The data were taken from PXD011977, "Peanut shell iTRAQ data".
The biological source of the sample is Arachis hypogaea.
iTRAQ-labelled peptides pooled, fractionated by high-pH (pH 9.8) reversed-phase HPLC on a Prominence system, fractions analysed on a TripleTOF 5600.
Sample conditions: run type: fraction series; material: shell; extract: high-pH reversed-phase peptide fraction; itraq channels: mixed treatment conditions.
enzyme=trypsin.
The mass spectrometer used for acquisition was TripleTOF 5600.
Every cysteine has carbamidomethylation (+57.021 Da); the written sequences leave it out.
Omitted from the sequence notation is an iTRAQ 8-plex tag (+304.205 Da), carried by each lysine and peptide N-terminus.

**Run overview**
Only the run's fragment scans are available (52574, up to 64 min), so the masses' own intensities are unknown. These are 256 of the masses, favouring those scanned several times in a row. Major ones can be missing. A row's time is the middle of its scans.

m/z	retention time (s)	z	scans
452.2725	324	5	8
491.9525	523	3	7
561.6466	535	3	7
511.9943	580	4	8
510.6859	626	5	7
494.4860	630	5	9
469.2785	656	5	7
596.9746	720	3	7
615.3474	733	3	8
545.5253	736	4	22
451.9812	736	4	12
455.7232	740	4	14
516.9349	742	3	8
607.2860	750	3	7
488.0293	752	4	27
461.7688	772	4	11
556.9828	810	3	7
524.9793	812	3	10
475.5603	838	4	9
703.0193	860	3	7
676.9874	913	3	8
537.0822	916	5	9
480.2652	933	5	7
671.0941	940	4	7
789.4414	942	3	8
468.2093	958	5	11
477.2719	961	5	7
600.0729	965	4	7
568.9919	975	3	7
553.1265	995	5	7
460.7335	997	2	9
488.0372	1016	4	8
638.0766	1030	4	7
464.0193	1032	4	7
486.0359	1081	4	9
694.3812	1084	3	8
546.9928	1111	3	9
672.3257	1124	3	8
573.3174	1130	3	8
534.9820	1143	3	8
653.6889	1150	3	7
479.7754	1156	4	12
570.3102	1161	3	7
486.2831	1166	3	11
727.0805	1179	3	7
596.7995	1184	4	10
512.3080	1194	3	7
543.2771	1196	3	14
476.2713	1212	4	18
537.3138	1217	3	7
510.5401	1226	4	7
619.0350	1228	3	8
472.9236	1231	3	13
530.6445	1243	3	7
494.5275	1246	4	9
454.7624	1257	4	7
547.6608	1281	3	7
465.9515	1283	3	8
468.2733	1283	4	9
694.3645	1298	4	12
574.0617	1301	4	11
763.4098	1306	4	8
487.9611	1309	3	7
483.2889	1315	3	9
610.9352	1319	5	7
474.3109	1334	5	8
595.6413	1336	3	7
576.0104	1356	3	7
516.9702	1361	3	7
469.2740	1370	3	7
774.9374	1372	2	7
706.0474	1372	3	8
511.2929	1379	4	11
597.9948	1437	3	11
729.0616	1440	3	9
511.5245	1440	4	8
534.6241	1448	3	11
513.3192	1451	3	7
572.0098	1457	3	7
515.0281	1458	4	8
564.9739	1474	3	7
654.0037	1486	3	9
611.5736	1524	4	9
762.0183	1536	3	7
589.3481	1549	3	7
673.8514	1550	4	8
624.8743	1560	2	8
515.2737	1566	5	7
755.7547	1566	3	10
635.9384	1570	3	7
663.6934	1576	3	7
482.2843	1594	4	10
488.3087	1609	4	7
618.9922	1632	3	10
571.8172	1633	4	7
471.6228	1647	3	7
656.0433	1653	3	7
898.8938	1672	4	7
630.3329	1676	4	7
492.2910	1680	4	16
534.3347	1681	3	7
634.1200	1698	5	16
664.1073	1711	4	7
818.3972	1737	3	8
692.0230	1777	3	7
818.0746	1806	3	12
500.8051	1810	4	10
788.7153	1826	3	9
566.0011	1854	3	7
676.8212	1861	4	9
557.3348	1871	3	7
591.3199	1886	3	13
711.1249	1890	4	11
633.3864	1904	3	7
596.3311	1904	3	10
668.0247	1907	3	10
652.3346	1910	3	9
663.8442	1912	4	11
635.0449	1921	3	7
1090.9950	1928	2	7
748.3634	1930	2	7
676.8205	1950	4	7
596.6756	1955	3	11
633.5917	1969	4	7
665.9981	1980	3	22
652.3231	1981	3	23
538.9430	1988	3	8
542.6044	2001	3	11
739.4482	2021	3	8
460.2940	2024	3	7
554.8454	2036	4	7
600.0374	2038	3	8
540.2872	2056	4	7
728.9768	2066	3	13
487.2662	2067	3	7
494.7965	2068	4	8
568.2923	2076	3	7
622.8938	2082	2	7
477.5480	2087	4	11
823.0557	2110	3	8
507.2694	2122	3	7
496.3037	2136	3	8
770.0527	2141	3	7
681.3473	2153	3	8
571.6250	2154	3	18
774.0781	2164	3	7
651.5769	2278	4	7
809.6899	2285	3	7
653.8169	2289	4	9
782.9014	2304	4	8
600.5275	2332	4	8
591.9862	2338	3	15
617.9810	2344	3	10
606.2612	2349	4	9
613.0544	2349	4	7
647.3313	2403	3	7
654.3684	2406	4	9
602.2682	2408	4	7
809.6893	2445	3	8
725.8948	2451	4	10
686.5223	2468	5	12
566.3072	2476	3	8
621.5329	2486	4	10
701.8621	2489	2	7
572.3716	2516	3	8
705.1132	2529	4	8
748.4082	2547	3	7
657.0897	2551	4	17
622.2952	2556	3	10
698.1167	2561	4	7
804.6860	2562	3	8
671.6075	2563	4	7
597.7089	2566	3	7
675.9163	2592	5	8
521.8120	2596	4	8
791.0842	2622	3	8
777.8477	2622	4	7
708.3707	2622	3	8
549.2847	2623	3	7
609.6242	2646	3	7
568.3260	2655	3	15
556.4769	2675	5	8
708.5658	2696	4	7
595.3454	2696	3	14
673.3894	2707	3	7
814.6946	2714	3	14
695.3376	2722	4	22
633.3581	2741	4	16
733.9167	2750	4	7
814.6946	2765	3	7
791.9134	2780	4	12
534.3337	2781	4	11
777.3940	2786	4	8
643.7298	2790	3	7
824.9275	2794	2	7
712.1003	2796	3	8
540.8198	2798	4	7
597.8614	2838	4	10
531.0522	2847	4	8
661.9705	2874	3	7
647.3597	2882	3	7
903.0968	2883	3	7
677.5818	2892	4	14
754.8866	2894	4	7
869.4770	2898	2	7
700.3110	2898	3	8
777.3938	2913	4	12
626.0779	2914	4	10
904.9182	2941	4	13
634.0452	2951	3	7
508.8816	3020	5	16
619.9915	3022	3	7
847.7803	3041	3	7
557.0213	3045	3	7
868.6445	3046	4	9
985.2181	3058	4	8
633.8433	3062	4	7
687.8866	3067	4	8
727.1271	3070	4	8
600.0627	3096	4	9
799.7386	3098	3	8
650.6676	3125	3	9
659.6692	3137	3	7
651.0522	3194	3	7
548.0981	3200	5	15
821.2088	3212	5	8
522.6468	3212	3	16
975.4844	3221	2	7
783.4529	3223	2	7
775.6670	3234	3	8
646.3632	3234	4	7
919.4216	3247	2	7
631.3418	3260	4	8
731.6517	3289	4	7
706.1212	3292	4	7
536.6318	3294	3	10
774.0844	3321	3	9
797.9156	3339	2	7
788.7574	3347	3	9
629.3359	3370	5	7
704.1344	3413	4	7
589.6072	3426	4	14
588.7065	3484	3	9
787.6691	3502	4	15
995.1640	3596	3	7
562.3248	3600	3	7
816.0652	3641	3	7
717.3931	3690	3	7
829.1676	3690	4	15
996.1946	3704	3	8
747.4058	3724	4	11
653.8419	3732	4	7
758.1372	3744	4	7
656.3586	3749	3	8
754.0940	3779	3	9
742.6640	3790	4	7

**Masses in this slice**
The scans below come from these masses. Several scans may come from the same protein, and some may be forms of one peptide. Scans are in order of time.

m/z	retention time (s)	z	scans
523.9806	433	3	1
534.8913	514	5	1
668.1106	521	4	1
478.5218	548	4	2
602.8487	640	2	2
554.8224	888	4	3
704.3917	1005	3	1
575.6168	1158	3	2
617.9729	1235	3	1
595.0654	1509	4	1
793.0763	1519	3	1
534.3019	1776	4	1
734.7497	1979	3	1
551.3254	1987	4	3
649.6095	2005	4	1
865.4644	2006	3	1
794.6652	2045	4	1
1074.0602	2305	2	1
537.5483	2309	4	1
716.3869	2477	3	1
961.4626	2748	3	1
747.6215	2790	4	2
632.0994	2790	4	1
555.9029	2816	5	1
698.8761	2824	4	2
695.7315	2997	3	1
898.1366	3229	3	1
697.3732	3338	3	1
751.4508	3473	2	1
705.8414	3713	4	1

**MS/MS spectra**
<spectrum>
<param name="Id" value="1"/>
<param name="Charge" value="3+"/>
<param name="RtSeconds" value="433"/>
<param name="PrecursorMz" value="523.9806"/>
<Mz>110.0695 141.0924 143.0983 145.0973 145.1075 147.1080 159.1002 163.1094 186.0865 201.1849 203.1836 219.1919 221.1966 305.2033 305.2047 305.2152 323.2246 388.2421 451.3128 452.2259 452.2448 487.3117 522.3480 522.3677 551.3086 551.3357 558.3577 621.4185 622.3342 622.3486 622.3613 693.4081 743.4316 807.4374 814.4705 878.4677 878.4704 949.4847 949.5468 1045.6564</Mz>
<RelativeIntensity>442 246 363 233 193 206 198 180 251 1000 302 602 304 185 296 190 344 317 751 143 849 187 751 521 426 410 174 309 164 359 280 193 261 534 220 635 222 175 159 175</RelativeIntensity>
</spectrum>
First choice: M(+15.99)VAANAAVAK
Assignment confidence: confident
Alternative assignments: n/a
Protein: DUF7725 domain-containing protein (Ahy_B10g103801, A0A444X467)
Peak labels:
451.3128 y1
452.2448 b1
487.3117 b2-CH4SO
522.3480 y2
551.3086 b2
551.3357 y9-NH3++
621.4185 y3
622.3486 b3
743.4316 b5-CH4SO
807.4374 b5
814.4705 b6-CH4SO
878.4704 b6
949.4847 b7

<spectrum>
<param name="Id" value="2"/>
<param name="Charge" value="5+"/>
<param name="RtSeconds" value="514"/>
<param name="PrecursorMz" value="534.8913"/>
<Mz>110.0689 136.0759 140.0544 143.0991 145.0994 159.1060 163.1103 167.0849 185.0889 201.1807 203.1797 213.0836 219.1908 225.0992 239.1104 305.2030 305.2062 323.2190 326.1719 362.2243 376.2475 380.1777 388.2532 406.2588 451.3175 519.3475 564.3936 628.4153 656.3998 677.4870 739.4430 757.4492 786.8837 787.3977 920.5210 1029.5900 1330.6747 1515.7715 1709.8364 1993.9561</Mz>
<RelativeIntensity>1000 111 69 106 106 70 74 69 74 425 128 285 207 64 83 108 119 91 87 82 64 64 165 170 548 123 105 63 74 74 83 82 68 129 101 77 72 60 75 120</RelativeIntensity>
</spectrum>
First choice: TIHTYHSEGAGGGHAPDIIK picked at isotope +1
Assignment confidence: confident
Alternative assignments: n/a
Protein: urease (Ahy_A10g050566, A0A445B9Q6)
Peak labels:
110.0689 immonium H
136.0759 immonium Y
225.0992 internal-HS
326.1719 internal-PDI
388.2532 y4-NH3++
406.2588 b1
451.3175 y1
519.3475 b2
564.3936 y2
628.4153 a3
656.3998 b3
677.4870 y3
739.4430 b4-H2O
757.4492 b4
786.8837 b13++
920.5210 b5
1330.6747 b9
1515.7715 b12
1709.8364 b14

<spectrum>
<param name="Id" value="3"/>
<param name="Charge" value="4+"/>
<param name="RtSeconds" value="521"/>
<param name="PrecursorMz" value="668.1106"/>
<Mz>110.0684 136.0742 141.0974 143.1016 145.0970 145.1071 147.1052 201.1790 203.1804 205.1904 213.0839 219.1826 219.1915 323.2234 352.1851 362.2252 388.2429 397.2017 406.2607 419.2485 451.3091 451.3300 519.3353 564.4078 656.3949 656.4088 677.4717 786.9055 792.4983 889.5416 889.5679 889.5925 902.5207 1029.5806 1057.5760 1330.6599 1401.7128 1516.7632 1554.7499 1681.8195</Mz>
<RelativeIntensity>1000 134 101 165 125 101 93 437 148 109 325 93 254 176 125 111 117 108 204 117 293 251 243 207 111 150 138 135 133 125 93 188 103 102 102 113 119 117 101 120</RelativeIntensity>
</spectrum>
First choice: TIHTYHSEGAGGGHAPDIIK
Assignment confidence: fairly confident
Alternative assignments: n/a
Protein: urease (Ahy_A10g050566, A0A445B9Q6)
Peak labels:
110.0684 immonium H
136.0742 immonium Y
388.2429 y4-NH3++
406.2607 b1
519.3353 b2
564.4078 y2
656.4088 b3
792.4983 y4
889.5679 y5
902.5207 b5-H2O
1029.5806 a6
1057.5760 b6
1330.6599 b9
1401.7128 b10
1554.7499 b13-H2O

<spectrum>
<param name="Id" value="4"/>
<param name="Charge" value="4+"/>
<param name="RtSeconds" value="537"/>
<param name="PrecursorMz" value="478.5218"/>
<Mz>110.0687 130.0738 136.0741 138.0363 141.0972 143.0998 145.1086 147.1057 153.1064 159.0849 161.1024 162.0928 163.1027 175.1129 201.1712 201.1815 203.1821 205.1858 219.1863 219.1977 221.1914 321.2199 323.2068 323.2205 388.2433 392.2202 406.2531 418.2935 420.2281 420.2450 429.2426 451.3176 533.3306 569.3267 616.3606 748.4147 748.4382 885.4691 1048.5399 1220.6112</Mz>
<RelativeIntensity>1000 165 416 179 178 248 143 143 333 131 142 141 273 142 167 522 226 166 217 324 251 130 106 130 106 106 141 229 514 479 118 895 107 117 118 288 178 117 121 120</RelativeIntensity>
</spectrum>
First choice: DITNHYGNQIK
Assignment confidence: confident
Alternative assignments: n/a
Protein: Acidic endochitinase (DS421_19g668200, A0A6B9VCC1)
Peak labels:
110.0687 immonium H
136.0741 immonium Y
420.2450 b1
451.3176 y1
533.3306 b2
616.3606 b3-H2O
748.4147 b4
885.4691 b5
1048.5399 b6

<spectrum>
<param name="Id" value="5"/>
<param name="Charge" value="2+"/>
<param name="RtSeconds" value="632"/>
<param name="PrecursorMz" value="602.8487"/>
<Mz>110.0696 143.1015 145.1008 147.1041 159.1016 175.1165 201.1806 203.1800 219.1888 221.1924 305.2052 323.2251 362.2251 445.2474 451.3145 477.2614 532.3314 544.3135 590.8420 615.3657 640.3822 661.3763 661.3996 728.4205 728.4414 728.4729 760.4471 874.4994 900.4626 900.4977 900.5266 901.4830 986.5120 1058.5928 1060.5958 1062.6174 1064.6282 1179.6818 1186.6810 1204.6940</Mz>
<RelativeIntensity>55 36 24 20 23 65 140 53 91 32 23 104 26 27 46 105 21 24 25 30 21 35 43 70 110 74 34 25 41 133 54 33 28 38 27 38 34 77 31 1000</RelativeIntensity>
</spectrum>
First choice: GDLAVNVGR
Assignment confidence: confident
Alternative assignments: n/a
Protein: Nucleoside diphosphate kinase (Ahy_A05g024711, A0A445D6G7)
Peak labels:
175.1165 y1
445.2474 y4
477.2614 b2
544.3135 y5
615.3657 y6
661.3763 b4
728.4414 y7
760.4471 b5
874.4994 b6
1204.6940 precursor

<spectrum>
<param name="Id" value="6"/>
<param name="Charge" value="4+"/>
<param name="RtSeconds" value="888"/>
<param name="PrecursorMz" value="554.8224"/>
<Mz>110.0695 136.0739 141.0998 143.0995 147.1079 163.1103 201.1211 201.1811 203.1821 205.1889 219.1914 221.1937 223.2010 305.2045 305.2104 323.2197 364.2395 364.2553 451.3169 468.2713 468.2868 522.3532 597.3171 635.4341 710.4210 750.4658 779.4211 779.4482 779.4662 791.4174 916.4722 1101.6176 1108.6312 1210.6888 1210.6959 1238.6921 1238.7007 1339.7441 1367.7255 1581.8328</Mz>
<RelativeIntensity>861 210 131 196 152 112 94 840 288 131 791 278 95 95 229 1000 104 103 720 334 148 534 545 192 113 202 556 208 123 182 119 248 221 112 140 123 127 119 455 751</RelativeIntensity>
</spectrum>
First choice: EIGDKSVEDLAK
Assignment confidence: fairly confident
Alternative assignments: n/a
Protein: Ankyrin repeat domain-containing protein (Ahy_A06g027558, A0A445CP29)
Peak labels:
305.2104 whole tag
451.3169 y1
522.3532 y2
635.4341 y3
750.4658 y4
791.4174 b9++
1238.7007 b6
1581.8328 b9

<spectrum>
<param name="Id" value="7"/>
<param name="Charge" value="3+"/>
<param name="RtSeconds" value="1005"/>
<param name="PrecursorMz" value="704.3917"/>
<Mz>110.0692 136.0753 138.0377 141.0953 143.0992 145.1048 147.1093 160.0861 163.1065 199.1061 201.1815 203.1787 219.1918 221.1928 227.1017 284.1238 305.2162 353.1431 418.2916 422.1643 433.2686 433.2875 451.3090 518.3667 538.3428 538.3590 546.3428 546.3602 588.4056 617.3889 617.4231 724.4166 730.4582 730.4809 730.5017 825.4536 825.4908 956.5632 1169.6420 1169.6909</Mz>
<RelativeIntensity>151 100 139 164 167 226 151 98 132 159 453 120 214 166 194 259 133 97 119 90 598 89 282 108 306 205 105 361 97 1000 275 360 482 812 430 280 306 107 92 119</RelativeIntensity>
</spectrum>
First choice: QLALPEGSSVTGESK
Assignment confidence: confident
Alternative assignments: n/a
Protein: Pectinesterase (Ahy_A10g046988, A0A445B196)
Peak labels:
199.1061 internal-PE-CO
227.1017 internal-PE
284.1238 internal-PEG
433.2686 b1
451.3090 y1
518.3667 a2
538.3428 y2
546.3602 b2
617.3889 b3
724.4166 y4
730.4809 b4
825.4536 y5
956.5632 b6
1169.6420 b9-H2O

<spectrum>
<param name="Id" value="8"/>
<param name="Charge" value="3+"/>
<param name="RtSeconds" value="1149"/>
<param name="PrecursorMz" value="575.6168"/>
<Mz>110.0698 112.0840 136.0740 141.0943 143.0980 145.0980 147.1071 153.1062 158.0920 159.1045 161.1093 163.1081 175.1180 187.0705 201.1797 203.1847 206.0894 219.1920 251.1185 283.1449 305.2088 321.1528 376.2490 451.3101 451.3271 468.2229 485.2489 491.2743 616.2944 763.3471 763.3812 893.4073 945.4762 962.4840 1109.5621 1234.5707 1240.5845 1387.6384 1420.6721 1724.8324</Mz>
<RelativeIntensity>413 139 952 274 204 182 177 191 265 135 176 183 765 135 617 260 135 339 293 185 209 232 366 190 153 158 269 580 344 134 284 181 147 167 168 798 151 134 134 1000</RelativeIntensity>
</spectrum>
First choice: ADGEREFMFYR
Assignment confidence: confident
Alternative assignments: n/a
Protein: fructokinase (Ahy_A08g039047, A0A445BV50)
Peak labels:
136.0740 immonium Y
158.0920 y1-NH3
175.1180 y1
187.0705 internal-GE
305.2088 whole tag
321.1528 y2-NH3
376.2490 b1
468.2229 y3-NH3
485.2489 y3
491.2743 b2
616.2944 y4
763.3471 y5
962.4840 b6
1109.5621 b7
1234.5707 y9
1240.5845 b8
1387.6384 b9
1724.8324 precursor

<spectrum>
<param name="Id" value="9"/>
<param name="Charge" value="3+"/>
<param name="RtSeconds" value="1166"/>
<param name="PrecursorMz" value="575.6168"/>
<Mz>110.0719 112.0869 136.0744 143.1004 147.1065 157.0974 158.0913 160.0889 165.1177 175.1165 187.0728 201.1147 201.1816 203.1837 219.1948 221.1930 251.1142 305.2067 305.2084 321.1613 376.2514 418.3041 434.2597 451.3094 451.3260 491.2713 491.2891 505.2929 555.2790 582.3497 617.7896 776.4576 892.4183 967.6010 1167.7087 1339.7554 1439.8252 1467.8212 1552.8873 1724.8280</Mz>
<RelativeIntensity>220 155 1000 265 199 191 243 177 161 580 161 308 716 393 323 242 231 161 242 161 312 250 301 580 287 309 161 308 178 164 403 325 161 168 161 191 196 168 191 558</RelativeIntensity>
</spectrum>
Same precursor as scan 8 and at about the same time. The peaks in common include scan 8's b1, b2 and y1.
First choice: ADGEREFMFYR
Assignment confidence: confident
Alternative assignments: n/a
Protein: fructokinase (Ahy_A08g039047, A0A445BV50)
Peak labels:
112.0869 immonium R-NH3
136.0744 immonium Y
158.0913 y1-NH3
175.1165 y1
321.1613 y2-NH3
376.2514 b1
491.2713 b2
555.2790 b7++
617.7896 y9++
892.4183 y6
1724.8280 precursor

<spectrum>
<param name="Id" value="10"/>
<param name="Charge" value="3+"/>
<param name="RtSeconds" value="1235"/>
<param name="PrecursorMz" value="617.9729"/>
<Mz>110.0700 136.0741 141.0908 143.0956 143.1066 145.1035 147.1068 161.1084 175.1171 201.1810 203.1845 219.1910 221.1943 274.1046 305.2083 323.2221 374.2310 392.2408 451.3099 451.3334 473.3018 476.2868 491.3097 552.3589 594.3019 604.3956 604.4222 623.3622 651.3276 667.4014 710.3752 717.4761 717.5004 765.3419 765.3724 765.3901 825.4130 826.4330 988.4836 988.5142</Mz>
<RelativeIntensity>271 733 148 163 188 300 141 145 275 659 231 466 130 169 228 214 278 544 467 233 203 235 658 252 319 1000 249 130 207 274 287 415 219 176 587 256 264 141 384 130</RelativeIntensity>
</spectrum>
First choice: SSDGNVYDSFTISR
Assignment confidence: confident
Alternative assignments: n/a
Protein: Purple acid phosphatase (Ahy_A01g002369, A0A445EQL7)
Peak labels:
136.0741 immonium Y
175.1171 y1
392.2408 b1
476.2868 y4
594.3019 b3
623.3622 y5
651.3276 b4
710.3752 y6
765.3724 b5
825.4130 y7
988.4836 y8

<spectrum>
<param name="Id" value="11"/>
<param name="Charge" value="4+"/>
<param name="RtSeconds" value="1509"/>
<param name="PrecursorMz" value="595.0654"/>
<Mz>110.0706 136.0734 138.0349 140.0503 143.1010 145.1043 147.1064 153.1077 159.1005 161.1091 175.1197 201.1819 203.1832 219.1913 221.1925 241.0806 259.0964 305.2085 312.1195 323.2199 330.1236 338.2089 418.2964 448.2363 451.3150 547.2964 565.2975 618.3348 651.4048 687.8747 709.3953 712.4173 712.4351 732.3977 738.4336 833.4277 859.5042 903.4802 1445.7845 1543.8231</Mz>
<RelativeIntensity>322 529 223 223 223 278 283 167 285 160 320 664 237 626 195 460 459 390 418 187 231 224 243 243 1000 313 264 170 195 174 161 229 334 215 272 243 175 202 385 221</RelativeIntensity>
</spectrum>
First choice: MEVTQRPPMAVTNAVSWR
Assignment confidence: fairly confident
Alternative assignments: n/a
Protein: MHD domain-containing protein (Ahy_A03g011140, A0A445DPR4)
Peak labels:
175.1197 y1
448.2363 y3
547.2964 y4
565.2975 b2
618.3348 y5
687.8747 b9++
833.4277 y7

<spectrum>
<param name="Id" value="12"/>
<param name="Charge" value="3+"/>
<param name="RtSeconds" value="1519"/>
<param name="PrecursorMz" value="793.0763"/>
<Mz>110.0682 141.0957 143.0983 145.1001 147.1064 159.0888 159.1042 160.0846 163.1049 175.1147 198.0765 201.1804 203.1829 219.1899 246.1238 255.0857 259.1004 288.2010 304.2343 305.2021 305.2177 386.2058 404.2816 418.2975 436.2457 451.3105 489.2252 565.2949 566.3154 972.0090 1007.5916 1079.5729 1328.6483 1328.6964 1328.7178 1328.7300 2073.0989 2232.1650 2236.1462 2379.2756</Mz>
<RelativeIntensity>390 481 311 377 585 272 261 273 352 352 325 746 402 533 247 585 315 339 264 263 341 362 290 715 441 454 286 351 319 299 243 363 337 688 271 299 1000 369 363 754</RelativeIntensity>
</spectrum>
First choice: MEVTQRPPMAVTNAVSWR
Assignment confidence: tentative
Alternative assignments: n/a
Protein: MHD domain-containing protein (Ahy_A03g011140, A0A445DPR4), if the peptide is right
Peak labels:
159.0888 immonium W
436.2457 b1
565.2949 b2
1328.6964 y12

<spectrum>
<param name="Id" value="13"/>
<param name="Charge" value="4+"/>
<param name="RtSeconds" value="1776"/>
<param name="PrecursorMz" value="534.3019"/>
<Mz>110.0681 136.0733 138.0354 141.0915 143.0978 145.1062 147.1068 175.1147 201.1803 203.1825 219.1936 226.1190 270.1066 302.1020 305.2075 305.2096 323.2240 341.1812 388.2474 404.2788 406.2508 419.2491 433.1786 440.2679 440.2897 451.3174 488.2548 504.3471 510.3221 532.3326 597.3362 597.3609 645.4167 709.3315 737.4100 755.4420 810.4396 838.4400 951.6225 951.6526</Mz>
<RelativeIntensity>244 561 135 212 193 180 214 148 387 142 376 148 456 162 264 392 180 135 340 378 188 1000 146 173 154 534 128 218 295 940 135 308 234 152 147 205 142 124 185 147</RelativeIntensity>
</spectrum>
First choice: no reliable match

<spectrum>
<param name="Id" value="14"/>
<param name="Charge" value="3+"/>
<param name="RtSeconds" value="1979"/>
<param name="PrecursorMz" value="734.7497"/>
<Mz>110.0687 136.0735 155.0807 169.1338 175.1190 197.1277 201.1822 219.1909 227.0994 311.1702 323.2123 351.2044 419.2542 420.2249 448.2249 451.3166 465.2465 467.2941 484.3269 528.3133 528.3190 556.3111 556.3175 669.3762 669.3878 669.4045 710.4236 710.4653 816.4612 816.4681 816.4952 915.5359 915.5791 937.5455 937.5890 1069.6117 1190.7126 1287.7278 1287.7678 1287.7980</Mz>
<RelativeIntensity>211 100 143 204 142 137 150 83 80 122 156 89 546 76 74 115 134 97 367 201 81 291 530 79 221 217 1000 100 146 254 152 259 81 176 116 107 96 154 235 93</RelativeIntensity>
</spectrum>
First choice: NHLFVPGPVNIPEPVIR
Assignment confidence: confident
Alternative assignments: n/a
Protein: Aminotransferase class V domain-containing protein (Ahy_A07g031456, A0A445C415)
Peak labels:
110.0687 immonium H
155.0807 internal-PG
169.1338 internal-VP-CO
175.1190 y1
197.1277 internal-VP
311.1702 internal-PVN
351.2044 internal-VPGP
419.2542 b1
465.2465 internal-PGPVN
467.2941 y4-NH3
484.3269 y4
528.3190 a2
556.3175 b2
669.4045 b3
710.4236 y6
816.4681 b4
915.5359 b5
937.5455 y8
1069.6117 b7
1190.7126 y11
1287.7278 y12

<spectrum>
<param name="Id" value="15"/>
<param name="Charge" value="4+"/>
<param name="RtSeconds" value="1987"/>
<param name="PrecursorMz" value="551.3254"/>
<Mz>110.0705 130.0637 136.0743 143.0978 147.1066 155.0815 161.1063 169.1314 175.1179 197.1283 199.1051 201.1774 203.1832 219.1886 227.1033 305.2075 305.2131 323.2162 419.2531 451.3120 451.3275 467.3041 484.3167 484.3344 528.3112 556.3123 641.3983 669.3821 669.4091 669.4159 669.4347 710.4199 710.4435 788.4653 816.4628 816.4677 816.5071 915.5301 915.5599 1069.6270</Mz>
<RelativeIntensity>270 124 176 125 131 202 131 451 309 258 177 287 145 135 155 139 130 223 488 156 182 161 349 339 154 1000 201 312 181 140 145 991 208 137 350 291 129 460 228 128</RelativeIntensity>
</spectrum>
The same neutral mass as scan 14, in a different charge state and at about the same time. Recurring here: scan 14's b2, b3, b4, b5, b7, y1, y4 and y6.
First choice: NHLFVPGPVNIPEPVIR
Assignment confidence: confident
Alternative assignments: n/a
Protein: Aminotransferase class V domain-containing protein (Ahy_A07g031456, A0A445C415)
Peak labels:
110.0705 immonium H
155.0815 internal-PG
169.1314 internal-VP-CO
175.1179 y1
197.1283 internal-VP
199.1051 internal-PE-CO
227.1033 internal-PE
305.2131 whole tag
419.2531 b1
467.3041 y4-NH3
484.3167 y4
528.3112 a2
556.3123 b2
641.3983 a3
669.4091 b3
710.4199 y6
788.4653 a4
816.4677 b4
915.5301 b5
1069.6270 b7

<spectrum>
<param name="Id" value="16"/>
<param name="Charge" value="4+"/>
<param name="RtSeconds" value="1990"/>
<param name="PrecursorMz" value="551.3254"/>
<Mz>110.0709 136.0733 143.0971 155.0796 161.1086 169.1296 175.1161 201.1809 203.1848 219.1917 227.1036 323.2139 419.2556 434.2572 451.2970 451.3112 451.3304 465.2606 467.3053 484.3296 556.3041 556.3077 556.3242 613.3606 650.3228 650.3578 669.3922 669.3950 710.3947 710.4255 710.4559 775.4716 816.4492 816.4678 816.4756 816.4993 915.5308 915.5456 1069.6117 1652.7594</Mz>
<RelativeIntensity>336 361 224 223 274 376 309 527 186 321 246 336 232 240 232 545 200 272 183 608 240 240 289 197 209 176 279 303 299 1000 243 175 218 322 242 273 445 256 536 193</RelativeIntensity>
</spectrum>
Same precursor as scan 15 and at about the same time. Recurring here: scan 15's b1, b2, b3, b4, b5, b7, y1 and y6.
First choice: NHLFVPGPVNIPEPVIR
Assignment confidence: confident
Alternative assignments: n/a
Protein: Aminotransferase class V domain-containing protein (Ahy_A07g031456, A0A445C415)
Peak labels:
110.0709 immonium H
175.1161 y1
419.2556 b1
467.3053 y4-NH3
484.3296 y4
556.3077 b2
613.3606 y5
669.3950 b3
710.4255 y6
816.4678 b4
915.5308 b5
1069.6117 b7

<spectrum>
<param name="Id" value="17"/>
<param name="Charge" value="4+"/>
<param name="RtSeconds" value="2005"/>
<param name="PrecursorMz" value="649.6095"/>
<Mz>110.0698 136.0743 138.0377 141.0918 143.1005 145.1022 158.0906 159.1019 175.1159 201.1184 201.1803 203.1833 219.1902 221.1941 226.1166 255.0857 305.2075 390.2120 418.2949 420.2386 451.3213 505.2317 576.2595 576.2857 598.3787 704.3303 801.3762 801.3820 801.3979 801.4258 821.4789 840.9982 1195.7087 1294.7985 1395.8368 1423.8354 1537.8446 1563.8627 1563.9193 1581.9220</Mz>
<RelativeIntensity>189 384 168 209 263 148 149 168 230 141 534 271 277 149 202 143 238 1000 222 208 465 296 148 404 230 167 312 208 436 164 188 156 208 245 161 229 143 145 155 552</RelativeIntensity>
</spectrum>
First choice: LTYRPIFVETGVIPQAN(+0.98)GSAR picked at isotope +1
Assignment confidence: leaning
Alternative assignments: n/a
Protein: a variant or close relative of Ribosomal RNA-processing protein 42 (Ahy_A10g046931, A0A445B0Y8), if the peptide is right
Peak labels:
136.0743 immonium Y
158.0906 y1-NH3
175.1159 y1
226.1166 internal-PQ
390.2120 y4
418.2949 b1
505.2317 y5
704.3303 y7
801.3820 y8
821.4789 b4-NH3
840.9982 b12++
1195.7087 b7
1294.7985 b8
1423.8354 b9
1563.8627 b11-H2O
1581.9220 b11

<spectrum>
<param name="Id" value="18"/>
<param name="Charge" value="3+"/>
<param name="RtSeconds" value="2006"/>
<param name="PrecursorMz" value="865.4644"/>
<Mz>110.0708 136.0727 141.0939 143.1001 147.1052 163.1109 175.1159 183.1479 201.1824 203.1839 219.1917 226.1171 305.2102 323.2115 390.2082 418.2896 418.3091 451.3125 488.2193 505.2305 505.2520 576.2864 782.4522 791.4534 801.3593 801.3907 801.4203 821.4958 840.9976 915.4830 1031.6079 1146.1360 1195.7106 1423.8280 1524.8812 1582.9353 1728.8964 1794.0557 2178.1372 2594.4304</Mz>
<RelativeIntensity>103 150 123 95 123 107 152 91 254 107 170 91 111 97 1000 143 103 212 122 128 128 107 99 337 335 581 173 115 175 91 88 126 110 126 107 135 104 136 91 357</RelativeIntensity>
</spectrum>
First choice: LTYRPIFVETGVIPQAN(+0.98)GSAR
Assignment confidence: confident
Alternative assignments: n/a
Protein: a variant or close relative of Ribosomal RNA-processing protein 42 (Ahy_A10g046931, A0A445B0Y8)
Peak labels:
175.1159 y1
226.1171 internal-PQ
390.2082 y4
418.2896 b1
488.2193 y5-NH3
505.2305 y5
782.4522 b11-H2O++
791.4534 b11++
801.3907 y8
821.4958 b4-NH3
840.9976 b12++
1031.6079 b6-NH3
1195.7106 b7
1423.8280 b9
1524.8812 b10
1794.0557 b13
2594.4304 precursor

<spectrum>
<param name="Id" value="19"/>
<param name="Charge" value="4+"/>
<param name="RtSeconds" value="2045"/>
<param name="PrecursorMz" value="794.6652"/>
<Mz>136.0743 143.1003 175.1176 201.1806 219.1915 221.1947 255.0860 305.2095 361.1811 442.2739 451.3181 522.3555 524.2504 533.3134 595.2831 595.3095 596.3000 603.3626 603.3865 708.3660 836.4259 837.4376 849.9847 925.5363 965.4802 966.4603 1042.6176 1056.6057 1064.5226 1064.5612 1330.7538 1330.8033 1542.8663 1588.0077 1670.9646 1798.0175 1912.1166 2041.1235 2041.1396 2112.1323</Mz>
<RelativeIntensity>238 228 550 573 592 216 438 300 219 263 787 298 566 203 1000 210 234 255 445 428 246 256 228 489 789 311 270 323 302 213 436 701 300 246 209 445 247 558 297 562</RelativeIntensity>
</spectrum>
First choice: HLDEVKPDGVVNEAVEQIAYADR
Assignment confidence: confident
Alternative assignments: n/a
Protein: CobW C-terminal domain-containing protein (Ahy_A09g041804, A0A445BDU1)
Peak labels:
136.0743 immonium Y
175.1176 y1
361.1811 y3
442.2739 b1
524.2504 y4
595.2831 y5
708.3660 y6
836.4259 y7
849.9847 b10++
965.4802 y8
1064.5226 y9
1330.8033 b6
1542.8663 b8
1798.0175 b11
2041.1235 b13
2112.1323 b14

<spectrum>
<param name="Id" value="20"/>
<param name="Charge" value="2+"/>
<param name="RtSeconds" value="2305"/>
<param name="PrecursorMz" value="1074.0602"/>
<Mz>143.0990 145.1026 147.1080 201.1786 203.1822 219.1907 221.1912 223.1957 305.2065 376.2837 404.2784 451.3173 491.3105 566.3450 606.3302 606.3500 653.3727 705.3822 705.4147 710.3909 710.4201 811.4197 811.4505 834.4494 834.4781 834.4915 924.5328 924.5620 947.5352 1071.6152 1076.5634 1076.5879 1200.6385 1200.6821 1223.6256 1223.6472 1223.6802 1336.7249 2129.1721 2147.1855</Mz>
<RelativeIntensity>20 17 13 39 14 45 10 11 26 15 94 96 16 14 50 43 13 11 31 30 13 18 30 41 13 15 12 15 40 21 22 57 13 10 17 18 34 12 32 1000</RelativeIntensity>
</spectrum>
First choice: VSDVELEFLTGSDK
Assignment confidence: confident
Alternative assignments: n/a
Protein: fructokinase (Ahy_A08g039047, A0A445BV50)
Peak labels:
376.2837 a1
404.2784 b1
451.3173 y1
491.3105 b2
566.3450 y2
606.3302 b3
653.3727 y3
705.4147 b4
710.3909 y4
811.4505 y5
834.4494 b5
924.5328 y6
947.5352 b6
1071.6152 y7
1076.5879 b7
1200.6385 y8
1223.6472 b8
1336.7249 b9

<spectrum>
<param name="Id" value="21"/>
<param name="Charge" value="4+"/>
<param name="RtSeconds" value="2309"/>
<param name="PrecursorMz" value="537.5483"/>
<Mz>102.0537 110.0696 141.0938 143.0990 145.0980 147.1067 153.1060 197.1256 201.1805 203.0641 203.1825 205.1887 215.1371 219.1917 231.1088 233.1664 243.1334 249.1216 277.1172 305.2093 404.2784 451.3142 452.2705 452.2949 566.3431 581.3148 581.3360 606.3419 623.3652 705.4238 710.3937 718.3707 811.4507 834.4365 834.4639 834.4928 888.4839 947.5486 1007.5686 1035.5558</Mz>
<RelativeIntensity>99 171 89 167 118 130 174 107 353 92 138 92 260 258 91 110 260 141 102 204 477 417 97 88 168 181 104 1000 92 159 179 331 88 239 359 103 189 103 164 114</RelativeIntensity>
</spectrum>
Same neutral mass as scan 20, at another charge and at about the same time. Shared peaks include that scan's b1, b3, b5, b6, y1, y2, y4 and y5.
First choice: VSDVELEFLTGSDK
Assignment confidence: confident
Alternative assignments: n/a
Protein: fructokinase (Ahy_A08g039047, A0A445BV50)
Peak labels:
102.0537 immonium E
404.2784 b1
451.3142 y1
566.3431 y2
606.3419 b3
710.3937 y4
811.4507 y5
834.4639 b5
947.5486 b6

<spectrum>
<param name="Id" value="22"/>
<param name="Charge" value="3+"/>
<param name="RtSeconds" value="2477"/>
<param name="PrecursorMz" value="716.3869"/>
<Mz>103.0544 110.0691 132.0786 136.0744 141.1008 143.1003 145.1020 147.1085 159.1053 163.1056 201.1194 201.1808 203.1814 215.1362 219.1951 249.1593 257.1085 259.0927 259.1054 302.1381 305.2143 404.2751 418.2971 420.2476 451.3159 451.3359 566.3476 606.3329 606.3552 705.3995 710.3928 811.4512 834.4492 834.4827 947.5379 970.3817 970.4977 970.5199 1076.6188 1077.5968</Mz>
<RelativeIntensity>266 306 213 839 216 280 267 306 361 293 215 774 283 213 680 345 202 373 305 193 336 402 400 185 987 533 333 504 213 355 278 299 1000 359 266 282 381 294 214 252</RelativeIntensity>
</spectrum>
The same neutral mass as scan 21, in a different charge state, but 3 min later. The peaks in common include scan 21's b1, b3, b5, b6, y1, y2, y4 and y5.
First choice: VSDVELEFLTGSDK
Assignment confidence: confident
Alternative assignments: n/a
Protein: fructokinase (Ahy_A08g039047, A0A445BV50)
Peak labels:
404.2751 b1
451.3159 y1
566.3476 y2
606.3329 b3
705.3995 b4
710.3928 y4
811.4512 y5
834.4492 b5
947.5379 b6

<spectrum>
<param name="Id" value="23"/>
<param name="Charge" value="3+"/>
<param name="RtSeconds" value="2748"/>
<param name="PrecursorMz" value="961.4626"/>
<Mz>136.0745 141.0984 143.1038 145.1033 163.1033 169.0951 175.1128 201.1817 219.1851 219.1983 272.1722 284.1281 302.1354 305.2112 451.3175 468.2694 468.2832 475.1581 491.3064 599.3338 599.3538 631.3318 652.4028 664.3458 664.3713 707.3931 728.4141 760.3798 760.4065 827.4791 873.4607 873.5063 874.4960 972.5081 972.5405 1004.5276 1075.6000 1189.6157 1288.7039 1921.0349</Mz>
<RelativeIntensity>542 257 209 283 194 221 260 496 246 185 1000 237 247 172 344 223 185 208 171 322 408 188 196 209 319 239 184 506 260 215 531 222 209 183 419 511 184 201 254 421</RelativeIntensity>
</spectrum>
First choice: YYEIVVYSDEQNTFVEPVVER
Assignment confidence: fairly confident
Alternative assignments: n/a
Protein: Mitochondrial import inner membrane translocase subunit TIM50 (Ahy_A01g004588, A0A445EWG9)
Peak labels:
136.0745 immonium Y
305.2112 whole tag
468.2694 b1
599.3538 y5
631.3318 b2
760.3798 b3
873.4607 b4
972.5405 b5
1189.6157 y10

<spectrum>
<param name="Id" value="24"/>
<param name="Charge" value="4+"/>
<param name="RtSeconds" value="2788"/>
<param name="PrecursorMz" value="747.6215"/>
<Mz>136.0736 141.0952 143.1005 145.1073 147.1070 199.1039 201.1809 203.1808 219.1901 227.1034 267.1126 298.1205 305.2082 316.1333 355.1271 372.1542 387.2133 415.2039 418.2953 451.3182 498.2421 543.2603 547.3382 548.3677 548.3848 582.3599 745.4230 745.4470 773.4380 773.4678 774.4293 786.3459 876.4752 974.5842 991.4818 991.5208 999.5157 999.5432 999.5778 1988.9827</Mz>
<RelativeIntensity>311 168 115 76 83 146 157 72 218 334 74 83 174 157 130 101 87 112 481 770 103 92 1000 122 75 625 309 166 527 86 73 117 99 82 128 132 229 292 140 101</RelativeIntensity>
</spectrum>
First choice: IEPEPEPSMVQQDIVDMYMK
Assignment confidence: fairly confident
Alternative assignments: n/a
Protein: C2 domain-containing protein (Ahy_A07g031226, A0A445C3B8)
Peak labels:
136.0736 immonium Y
227.1034 internal-EP
298.1205 internal-PSM-H2O
316.1333 internal-PSM
372.1542 internal-QQD
415.2039 internal-PSMV
418.2953 b1
451.3182 y1
543.2603 internal-PSMVQ
547.3382 b2
582.3599 y2
745.4230 y3
773.4380 b4
876.4752 y4
991.4818 y5
999.5432 b6
1988.9827 y14

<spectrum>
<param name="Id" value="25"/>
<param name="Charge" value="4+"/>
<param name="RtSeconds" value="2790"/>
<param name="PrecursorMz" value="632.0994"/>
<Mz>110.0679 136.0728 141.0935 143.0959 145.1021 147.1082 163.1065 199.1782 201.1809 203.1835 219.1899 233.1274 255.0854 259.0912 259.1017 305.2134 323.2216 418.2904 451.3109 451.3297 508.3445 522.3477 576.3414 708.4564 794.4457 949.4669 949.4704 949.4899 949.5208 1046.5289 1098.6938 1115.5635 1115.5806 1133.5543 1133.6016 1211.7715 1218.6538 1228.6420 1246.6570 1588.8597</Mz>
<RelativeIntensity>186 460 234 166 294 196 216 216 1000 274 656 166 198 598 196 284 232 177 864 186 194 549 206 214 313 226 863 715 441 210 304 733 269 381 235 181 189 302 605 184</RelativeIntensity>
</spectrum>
First choice: RGGAGMDPSIILDMVSVAK
Assignment confidence: fairly confident
Alternative assignments: n/a
Protein: Ribosomal RNA-processing protein 42 (Ahy_A10g046931, A0A445B0Y8)
Peak labels:
305.2134 whole tag
451.3109 y1
522.3477 y2
708.4564 y4
949.4899 b7
1046.5289 b8
1115.5635 b9-H2O
1133.5543 b9
1218.6538 a10
1228.6420 b10-H2O
1246.6570 b10

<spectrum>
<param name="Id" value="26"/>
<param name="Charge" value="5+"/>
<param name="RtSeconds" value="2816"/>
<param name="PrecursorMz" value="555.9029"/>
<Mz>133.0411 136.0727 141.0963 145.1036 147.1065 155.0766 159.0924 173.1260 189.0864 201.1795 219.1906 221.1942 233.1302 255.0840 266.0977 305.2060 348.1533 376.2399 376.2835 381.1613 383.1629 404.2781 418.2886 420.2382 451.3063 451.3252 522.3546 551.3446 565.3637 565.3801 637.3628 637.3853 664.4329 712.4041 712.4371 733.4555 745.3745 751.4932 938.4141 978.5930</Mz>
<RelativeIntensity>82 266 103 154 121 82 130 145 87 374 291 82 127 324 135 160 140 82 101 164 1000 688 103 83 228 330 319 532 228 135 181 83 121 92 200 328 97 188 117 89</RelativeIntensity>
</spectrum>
First choice: VFLSLGGAVGPYSLCSPEDAK
Assignment confidence: fairly confident
Alternative assignments: n/a
Protein: Acidic endochitinase (DS421_19g668200, A0A6B9VCC1)
Peak labels:
133.0411 immonium C(cam)
348.1533 internal-PYS
376.2835 a1
404.2781 b1
451.3252 y1
522.3546 y2
551.3446 b2
637.3853 y3
664.4329 b3
733.4555 b4-H2O
978.5930 b7

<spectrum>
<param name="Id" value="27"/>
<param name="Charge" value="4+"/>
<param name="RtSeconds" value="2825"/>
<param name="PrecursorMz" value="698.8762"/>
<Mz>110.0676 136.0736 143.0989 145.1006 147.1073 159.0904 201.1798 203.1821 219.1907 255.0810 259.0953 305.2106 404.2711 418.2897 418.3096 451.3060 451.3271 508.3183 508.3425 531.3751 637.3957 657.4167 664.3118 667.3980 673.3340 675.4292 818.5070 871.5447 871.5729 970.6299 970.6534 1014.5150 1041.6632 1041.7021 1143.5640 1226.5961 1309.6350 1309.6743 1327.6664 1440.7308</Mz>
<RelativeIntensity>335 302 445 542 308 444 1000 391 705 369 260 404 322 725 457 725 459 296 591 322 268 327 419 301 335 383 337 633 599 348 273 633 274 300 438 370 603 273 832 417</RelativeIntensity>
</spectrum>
First choice: GGELTHDETTIIAGALELSEK
Assignment confidence: fairly confident
Alternative assignments: n/a
Protein: CNNM transmembrane domain-containing protein (Ahy_A03g011762, A0A445DRN4)
Peak labels:
451.3271 y1
667.3980 y3
673.3340 b10++
1014.5150 b7
1143.5640 b8
1226.5961 b9-H2O
1327.6664 b10-H2O
1440.7308 b11-H2O

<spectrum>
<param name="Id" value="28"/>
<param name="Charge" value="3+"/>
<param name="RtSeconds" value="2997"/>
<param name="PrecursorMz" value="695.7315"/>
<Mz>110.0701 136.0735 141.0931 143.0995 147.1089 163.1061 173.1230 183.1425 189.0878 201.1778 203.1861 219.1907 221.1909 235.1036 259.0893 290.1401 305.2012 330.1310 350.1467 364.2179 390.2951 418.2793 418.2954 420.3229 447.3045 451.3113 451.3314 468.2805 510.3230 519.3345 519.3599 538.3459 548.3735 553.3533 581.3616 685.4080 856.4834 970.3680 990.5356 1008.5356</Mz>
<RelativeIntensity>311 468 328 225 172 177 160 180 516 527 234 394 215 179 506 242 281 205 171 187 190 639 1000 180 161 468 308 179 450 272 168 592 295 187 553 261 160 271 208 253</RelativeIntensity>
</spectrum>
First choice: ITPSMSSLEALLSK
Assignment confidence: fairly confident
Alternative assignments: n/a
Protein: Transcription factor MYC/MYB N-terminal domain-containing protein (Ahy_A05g025340, A0A445D8H2)
Peak labels:
390.2951 a1
418.2793 y5++
418.2954 b1
451.3113 y1
519.3345 b2
538.3459 y2
685.4080 b4-H2O
990.5356 b7-H2O
1008.5356 b7

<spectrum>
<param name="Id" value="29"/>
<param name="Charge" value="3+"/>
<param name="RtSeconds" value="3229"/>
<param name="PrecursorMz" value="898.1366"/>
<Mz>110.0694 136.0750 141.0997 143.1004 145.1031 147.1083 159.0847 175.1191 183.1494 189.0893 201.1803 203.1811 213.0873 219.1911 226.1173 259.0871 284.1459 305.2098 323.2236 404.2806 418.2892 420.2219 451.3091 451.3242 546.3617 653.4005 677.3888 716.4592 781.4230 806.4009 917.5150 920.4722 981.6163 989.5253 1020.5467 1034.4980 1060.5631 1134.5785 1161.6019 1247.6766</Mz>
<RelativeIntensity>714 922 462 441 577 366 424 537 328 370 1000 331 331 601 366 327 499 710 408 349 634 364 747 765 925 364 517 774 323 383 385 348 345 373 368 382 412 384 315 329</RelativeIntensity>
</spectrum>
First choice: QMIDLDNLAFAQGGLFMAK picked at isotope +1
Assignment confidence: doubtful
Alternative assignments: QMLDLDNLAFAQGGLFMAK picked at isotope +1 - doubtful
The I/L forms fit the peaks equally well.
Protein: RNA helicase (Ahy_A02g004964, A0A445E5A4), if the peptide is right
Peak labels for the leading candidate:
451.3242 y1
653.4005 y3
677.3888 b3
1020.5467 b6
1134.5785 b7
1247.6766 b8

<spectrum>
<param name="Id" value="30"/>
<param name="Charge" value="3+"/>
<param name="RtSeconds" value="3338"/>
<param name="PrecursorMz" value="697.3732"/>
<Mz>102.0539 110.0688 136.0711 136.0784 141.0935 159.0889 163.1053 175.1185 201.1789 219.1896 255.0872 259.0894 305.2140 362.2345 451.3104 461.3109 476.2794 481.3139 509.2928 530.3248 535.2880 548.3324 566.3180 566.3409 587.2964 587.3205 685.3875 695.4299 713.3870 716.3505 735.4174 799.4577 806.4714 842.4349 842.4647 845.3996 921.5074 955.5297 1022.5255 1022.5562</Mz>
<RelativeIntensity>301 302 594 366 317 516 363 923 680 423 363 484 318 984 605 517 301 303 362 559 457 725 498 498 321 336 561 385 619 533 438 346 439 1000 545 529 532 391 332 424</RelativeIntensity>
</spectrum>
First choice: GFGFELLTDAGQYVIR
Assignment confidence: confident
Alternative assignments: n/a
Protein: Phospholipid scramblase (Ahy_B04g069229, A0A444ZC11)
Peak labels:
102.0539 immonium E
136.0784 immonium Y
175.1185 y1
305.2140 whole tag
362.2345 b1
481.3139 a2
509.2928 b2
566.3180 b3
713.3870 b4
735.4174 y6
842.4349 b5
955.5297 b6
1022.5255 y9

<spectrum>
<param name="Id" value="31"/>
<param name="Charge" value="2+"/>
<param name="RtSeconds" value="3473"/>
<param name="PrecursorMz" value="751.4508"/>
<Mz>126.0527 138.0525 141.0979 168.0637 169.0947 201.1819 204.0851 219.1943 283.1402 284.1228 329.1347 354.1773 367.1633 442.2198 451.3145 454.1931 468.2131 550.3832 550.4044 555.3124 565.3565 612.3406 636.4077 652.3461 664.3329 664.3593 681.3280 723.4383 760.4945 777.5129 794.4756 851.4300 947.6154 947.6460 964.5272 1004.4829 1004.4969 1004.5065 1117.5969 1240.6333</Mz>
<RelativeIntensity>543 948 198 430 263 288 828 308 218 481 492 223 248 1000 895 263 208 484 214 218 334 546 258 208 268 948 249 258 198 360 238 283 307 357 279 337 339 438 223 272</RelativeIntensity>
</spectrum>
First choice: SYGLVQVK
Assignment confidence: tentative
Alternative assignments: n/a
Protein: CCHC-type domain-containing protein (Ahy_B05g078586, A0A444Z7K4), if the peptide is right
Peak labels:
451.3145 y1
550.3832 y2
555.3124 b2
612.3406 b3
760.4945 y4-NH3
777.5129 y4
947.6154 y6

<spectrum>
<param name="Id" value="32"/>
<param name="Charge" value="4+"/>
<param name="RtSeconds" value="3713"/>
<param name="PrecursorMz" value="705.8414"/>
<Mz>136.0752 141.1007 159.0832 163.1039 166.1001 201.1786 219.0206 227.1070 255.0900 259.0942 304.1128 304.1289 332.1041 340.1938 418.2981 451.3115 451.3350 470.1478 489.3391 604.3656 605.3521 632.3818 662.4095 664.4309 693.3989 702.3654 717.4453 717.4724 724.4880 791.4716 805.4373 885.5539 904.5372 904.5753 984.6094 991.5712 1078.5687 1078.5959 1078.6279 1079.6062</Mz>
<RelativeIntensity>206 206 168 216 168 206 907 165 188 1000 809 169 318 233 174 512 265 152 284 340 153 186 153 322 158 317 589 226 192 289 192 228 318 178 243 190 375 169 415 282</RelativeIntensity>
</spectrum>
First choice: unassigned

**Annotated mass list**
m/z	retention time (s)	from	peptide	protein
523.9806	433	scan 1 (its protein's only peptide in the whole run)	M(+15.99)VAANAAVAK	DUF7725 domain-containing protein (A0A444X467) (rests on one peptide)
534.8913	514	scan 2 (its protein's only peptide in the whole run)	TIHTYHSEGAGGGHAPDIIK picked at isotope +1	urease (A0A445B9Q6) (rests on one peptide)
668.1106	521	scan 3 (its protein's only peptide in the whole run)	TIHTYHSEGAGGGHAPDIIK	urease (A0A445B9Q6) (rests on one peptide)
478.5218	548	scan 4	DITNHYGNQIK	Acidic endochitinase (A0A6B9VCC1)
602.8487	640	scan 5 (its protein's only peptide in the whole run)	GDLAVNVGR	Nucleoside diphosphate kinase (A0A445D6G7) (rests on one peptide)
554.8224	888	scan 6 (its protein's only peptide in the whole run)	EIGDKSVEDLAK	Ankyrin repeat domain-containing protein (A0A445CP29) (rests on one peptide)
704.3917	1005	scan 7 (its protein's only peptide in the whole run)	QLALPEGSSVTGESK	Pectinesterase (A0A445B196) (rests on one peptide)
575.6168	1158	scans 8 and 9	ADGEREFMFYR	fructokinase (A0A445BV50)
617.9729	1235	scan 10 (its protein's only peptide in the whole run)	SSDGNVYDSFTISR	Purple acid phosphatase (A0A445EQL7) (rests on one peptide)
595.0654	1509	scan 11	MEVTQRPPMAVTNAVSWR	MHD domain-containing protein (A0A445DPR4)
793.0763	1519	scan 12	MEVTQRPPMAVTNAVSWR (uncertain)	MHD domain-containing protein (A0A445DPR4), if the peptide is right
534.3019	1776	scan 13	no label	-
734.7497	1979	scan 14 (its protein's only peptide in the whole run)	NHLFVPGPVNIPEPVIR	Aminotransferase class V domain-containing protein (A0A445C415) (rests on one peptide)
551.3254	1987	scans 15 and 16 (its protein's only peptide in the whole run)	NHLFVPGPVNIPEPVIR	Aminotransferase class V domain-containing protein (A0A445C415) (rests on one peptide)
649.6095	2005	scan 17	LTYRPIFVETGVIPQAN(+0.98)GSAR picked at isotope +1 (uncertain)	a variant or close relative of Ribosomal RNA-processing protein 42 (A0A445B0Y8), if the peptide is right
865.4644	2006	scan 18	LTYRPIFVETGVIPQAN(+0.98)GSAR	a variant or close relative of Ribosomal RNA-processing protein 42 (A0A445B0Y8)
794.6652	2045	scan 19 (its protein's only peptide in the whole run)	HLDEVKPDGVVNEAVEQIAYADR	CobW C-terminal domain-containing protein (A0A445BDU1) (rests on one peptide)
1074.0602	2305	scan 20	VSDVELEFLTGSDK	fructokinase (A0A445BV50)
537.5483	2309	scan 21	VSDVELEFLTGSDK	fructokinase (A0A445BV50)
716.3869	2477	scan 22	VSDVELEFLTGSDK	fructokinase (A0A445BV50)
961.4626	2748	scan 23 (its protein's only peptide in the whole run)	YYEIVVYSDEQNTFVEPVVER	Mitochondrial import inner membrane translocase subunit TIM50 (A0A445EWG9) (rests on one peptide)
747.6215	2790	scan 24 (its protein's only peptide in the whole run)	IEPEPEPSMVQQDIVDMYMK	C2 domain-containing protein (A0A445C3B8) (rests on one peptide)
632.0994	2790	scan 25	RGGAGMDPSIILDMVSVAK	Ribosomal RNA-processing protein 42 (A0A445B0Y8)
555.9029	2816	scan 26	VFLSLGGAVGPYSLCSPEDAK	Acidic endochitinase (A0A6B9VCC1)
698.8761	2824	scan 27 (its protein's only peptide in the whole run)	GGELTHDETTIIAGALELSEK	CNNM transmembrane domain-containing protein (A0A445DRN4) (rests on one peptide)
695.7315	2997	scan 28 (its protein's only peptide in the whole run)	ITPSMSSLEALLSK	Transcription factor MYC/MYB N-terminal domain-containing protein (A0A445D8H2) (rests on one peptide)
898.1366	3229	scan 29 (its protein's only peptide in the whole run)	QMIDLDNLAFAQGGLFMAK picked at isotope +1 (only a guess)	RNA helicase (A0A445E5A4), if the peptide is right (rests on one peptide)
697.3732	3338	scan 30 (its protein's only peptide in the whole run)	GFGFELLTDAGQYVIR	Phospholipid scramblase (A0A444ZC11) (rests on one peptide)
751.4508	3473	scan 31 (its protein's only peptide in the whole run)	SYGLVQVK (uncertain)	CCHC-type domain-containing protein (A0A444Z7K4), if the peptide is right (rests on one peptide)
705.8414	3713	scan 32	no label	-

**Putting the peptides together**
- Scans 4 and 26: 2 peptides of Acidic endochitinase (DS421_19g668200, A0A6B9VCC1). These scans cover residues 102-122 and 288-298 of its 339 residues.
- Scans 8, 9, 20, 21 and 22: 2 peptides of fructokinase (Ahy_A08g039047, A0A445BV50). These scans cover residues 108-118 and 205-218 of its 330 residues.
- Scans 18 and 25: 2 peptides of Ribosomal RNA-processing protein 42 (Ahy_A10g046931, A0A445B0Y8) or of its close relatives. Scan 17 may belong here too.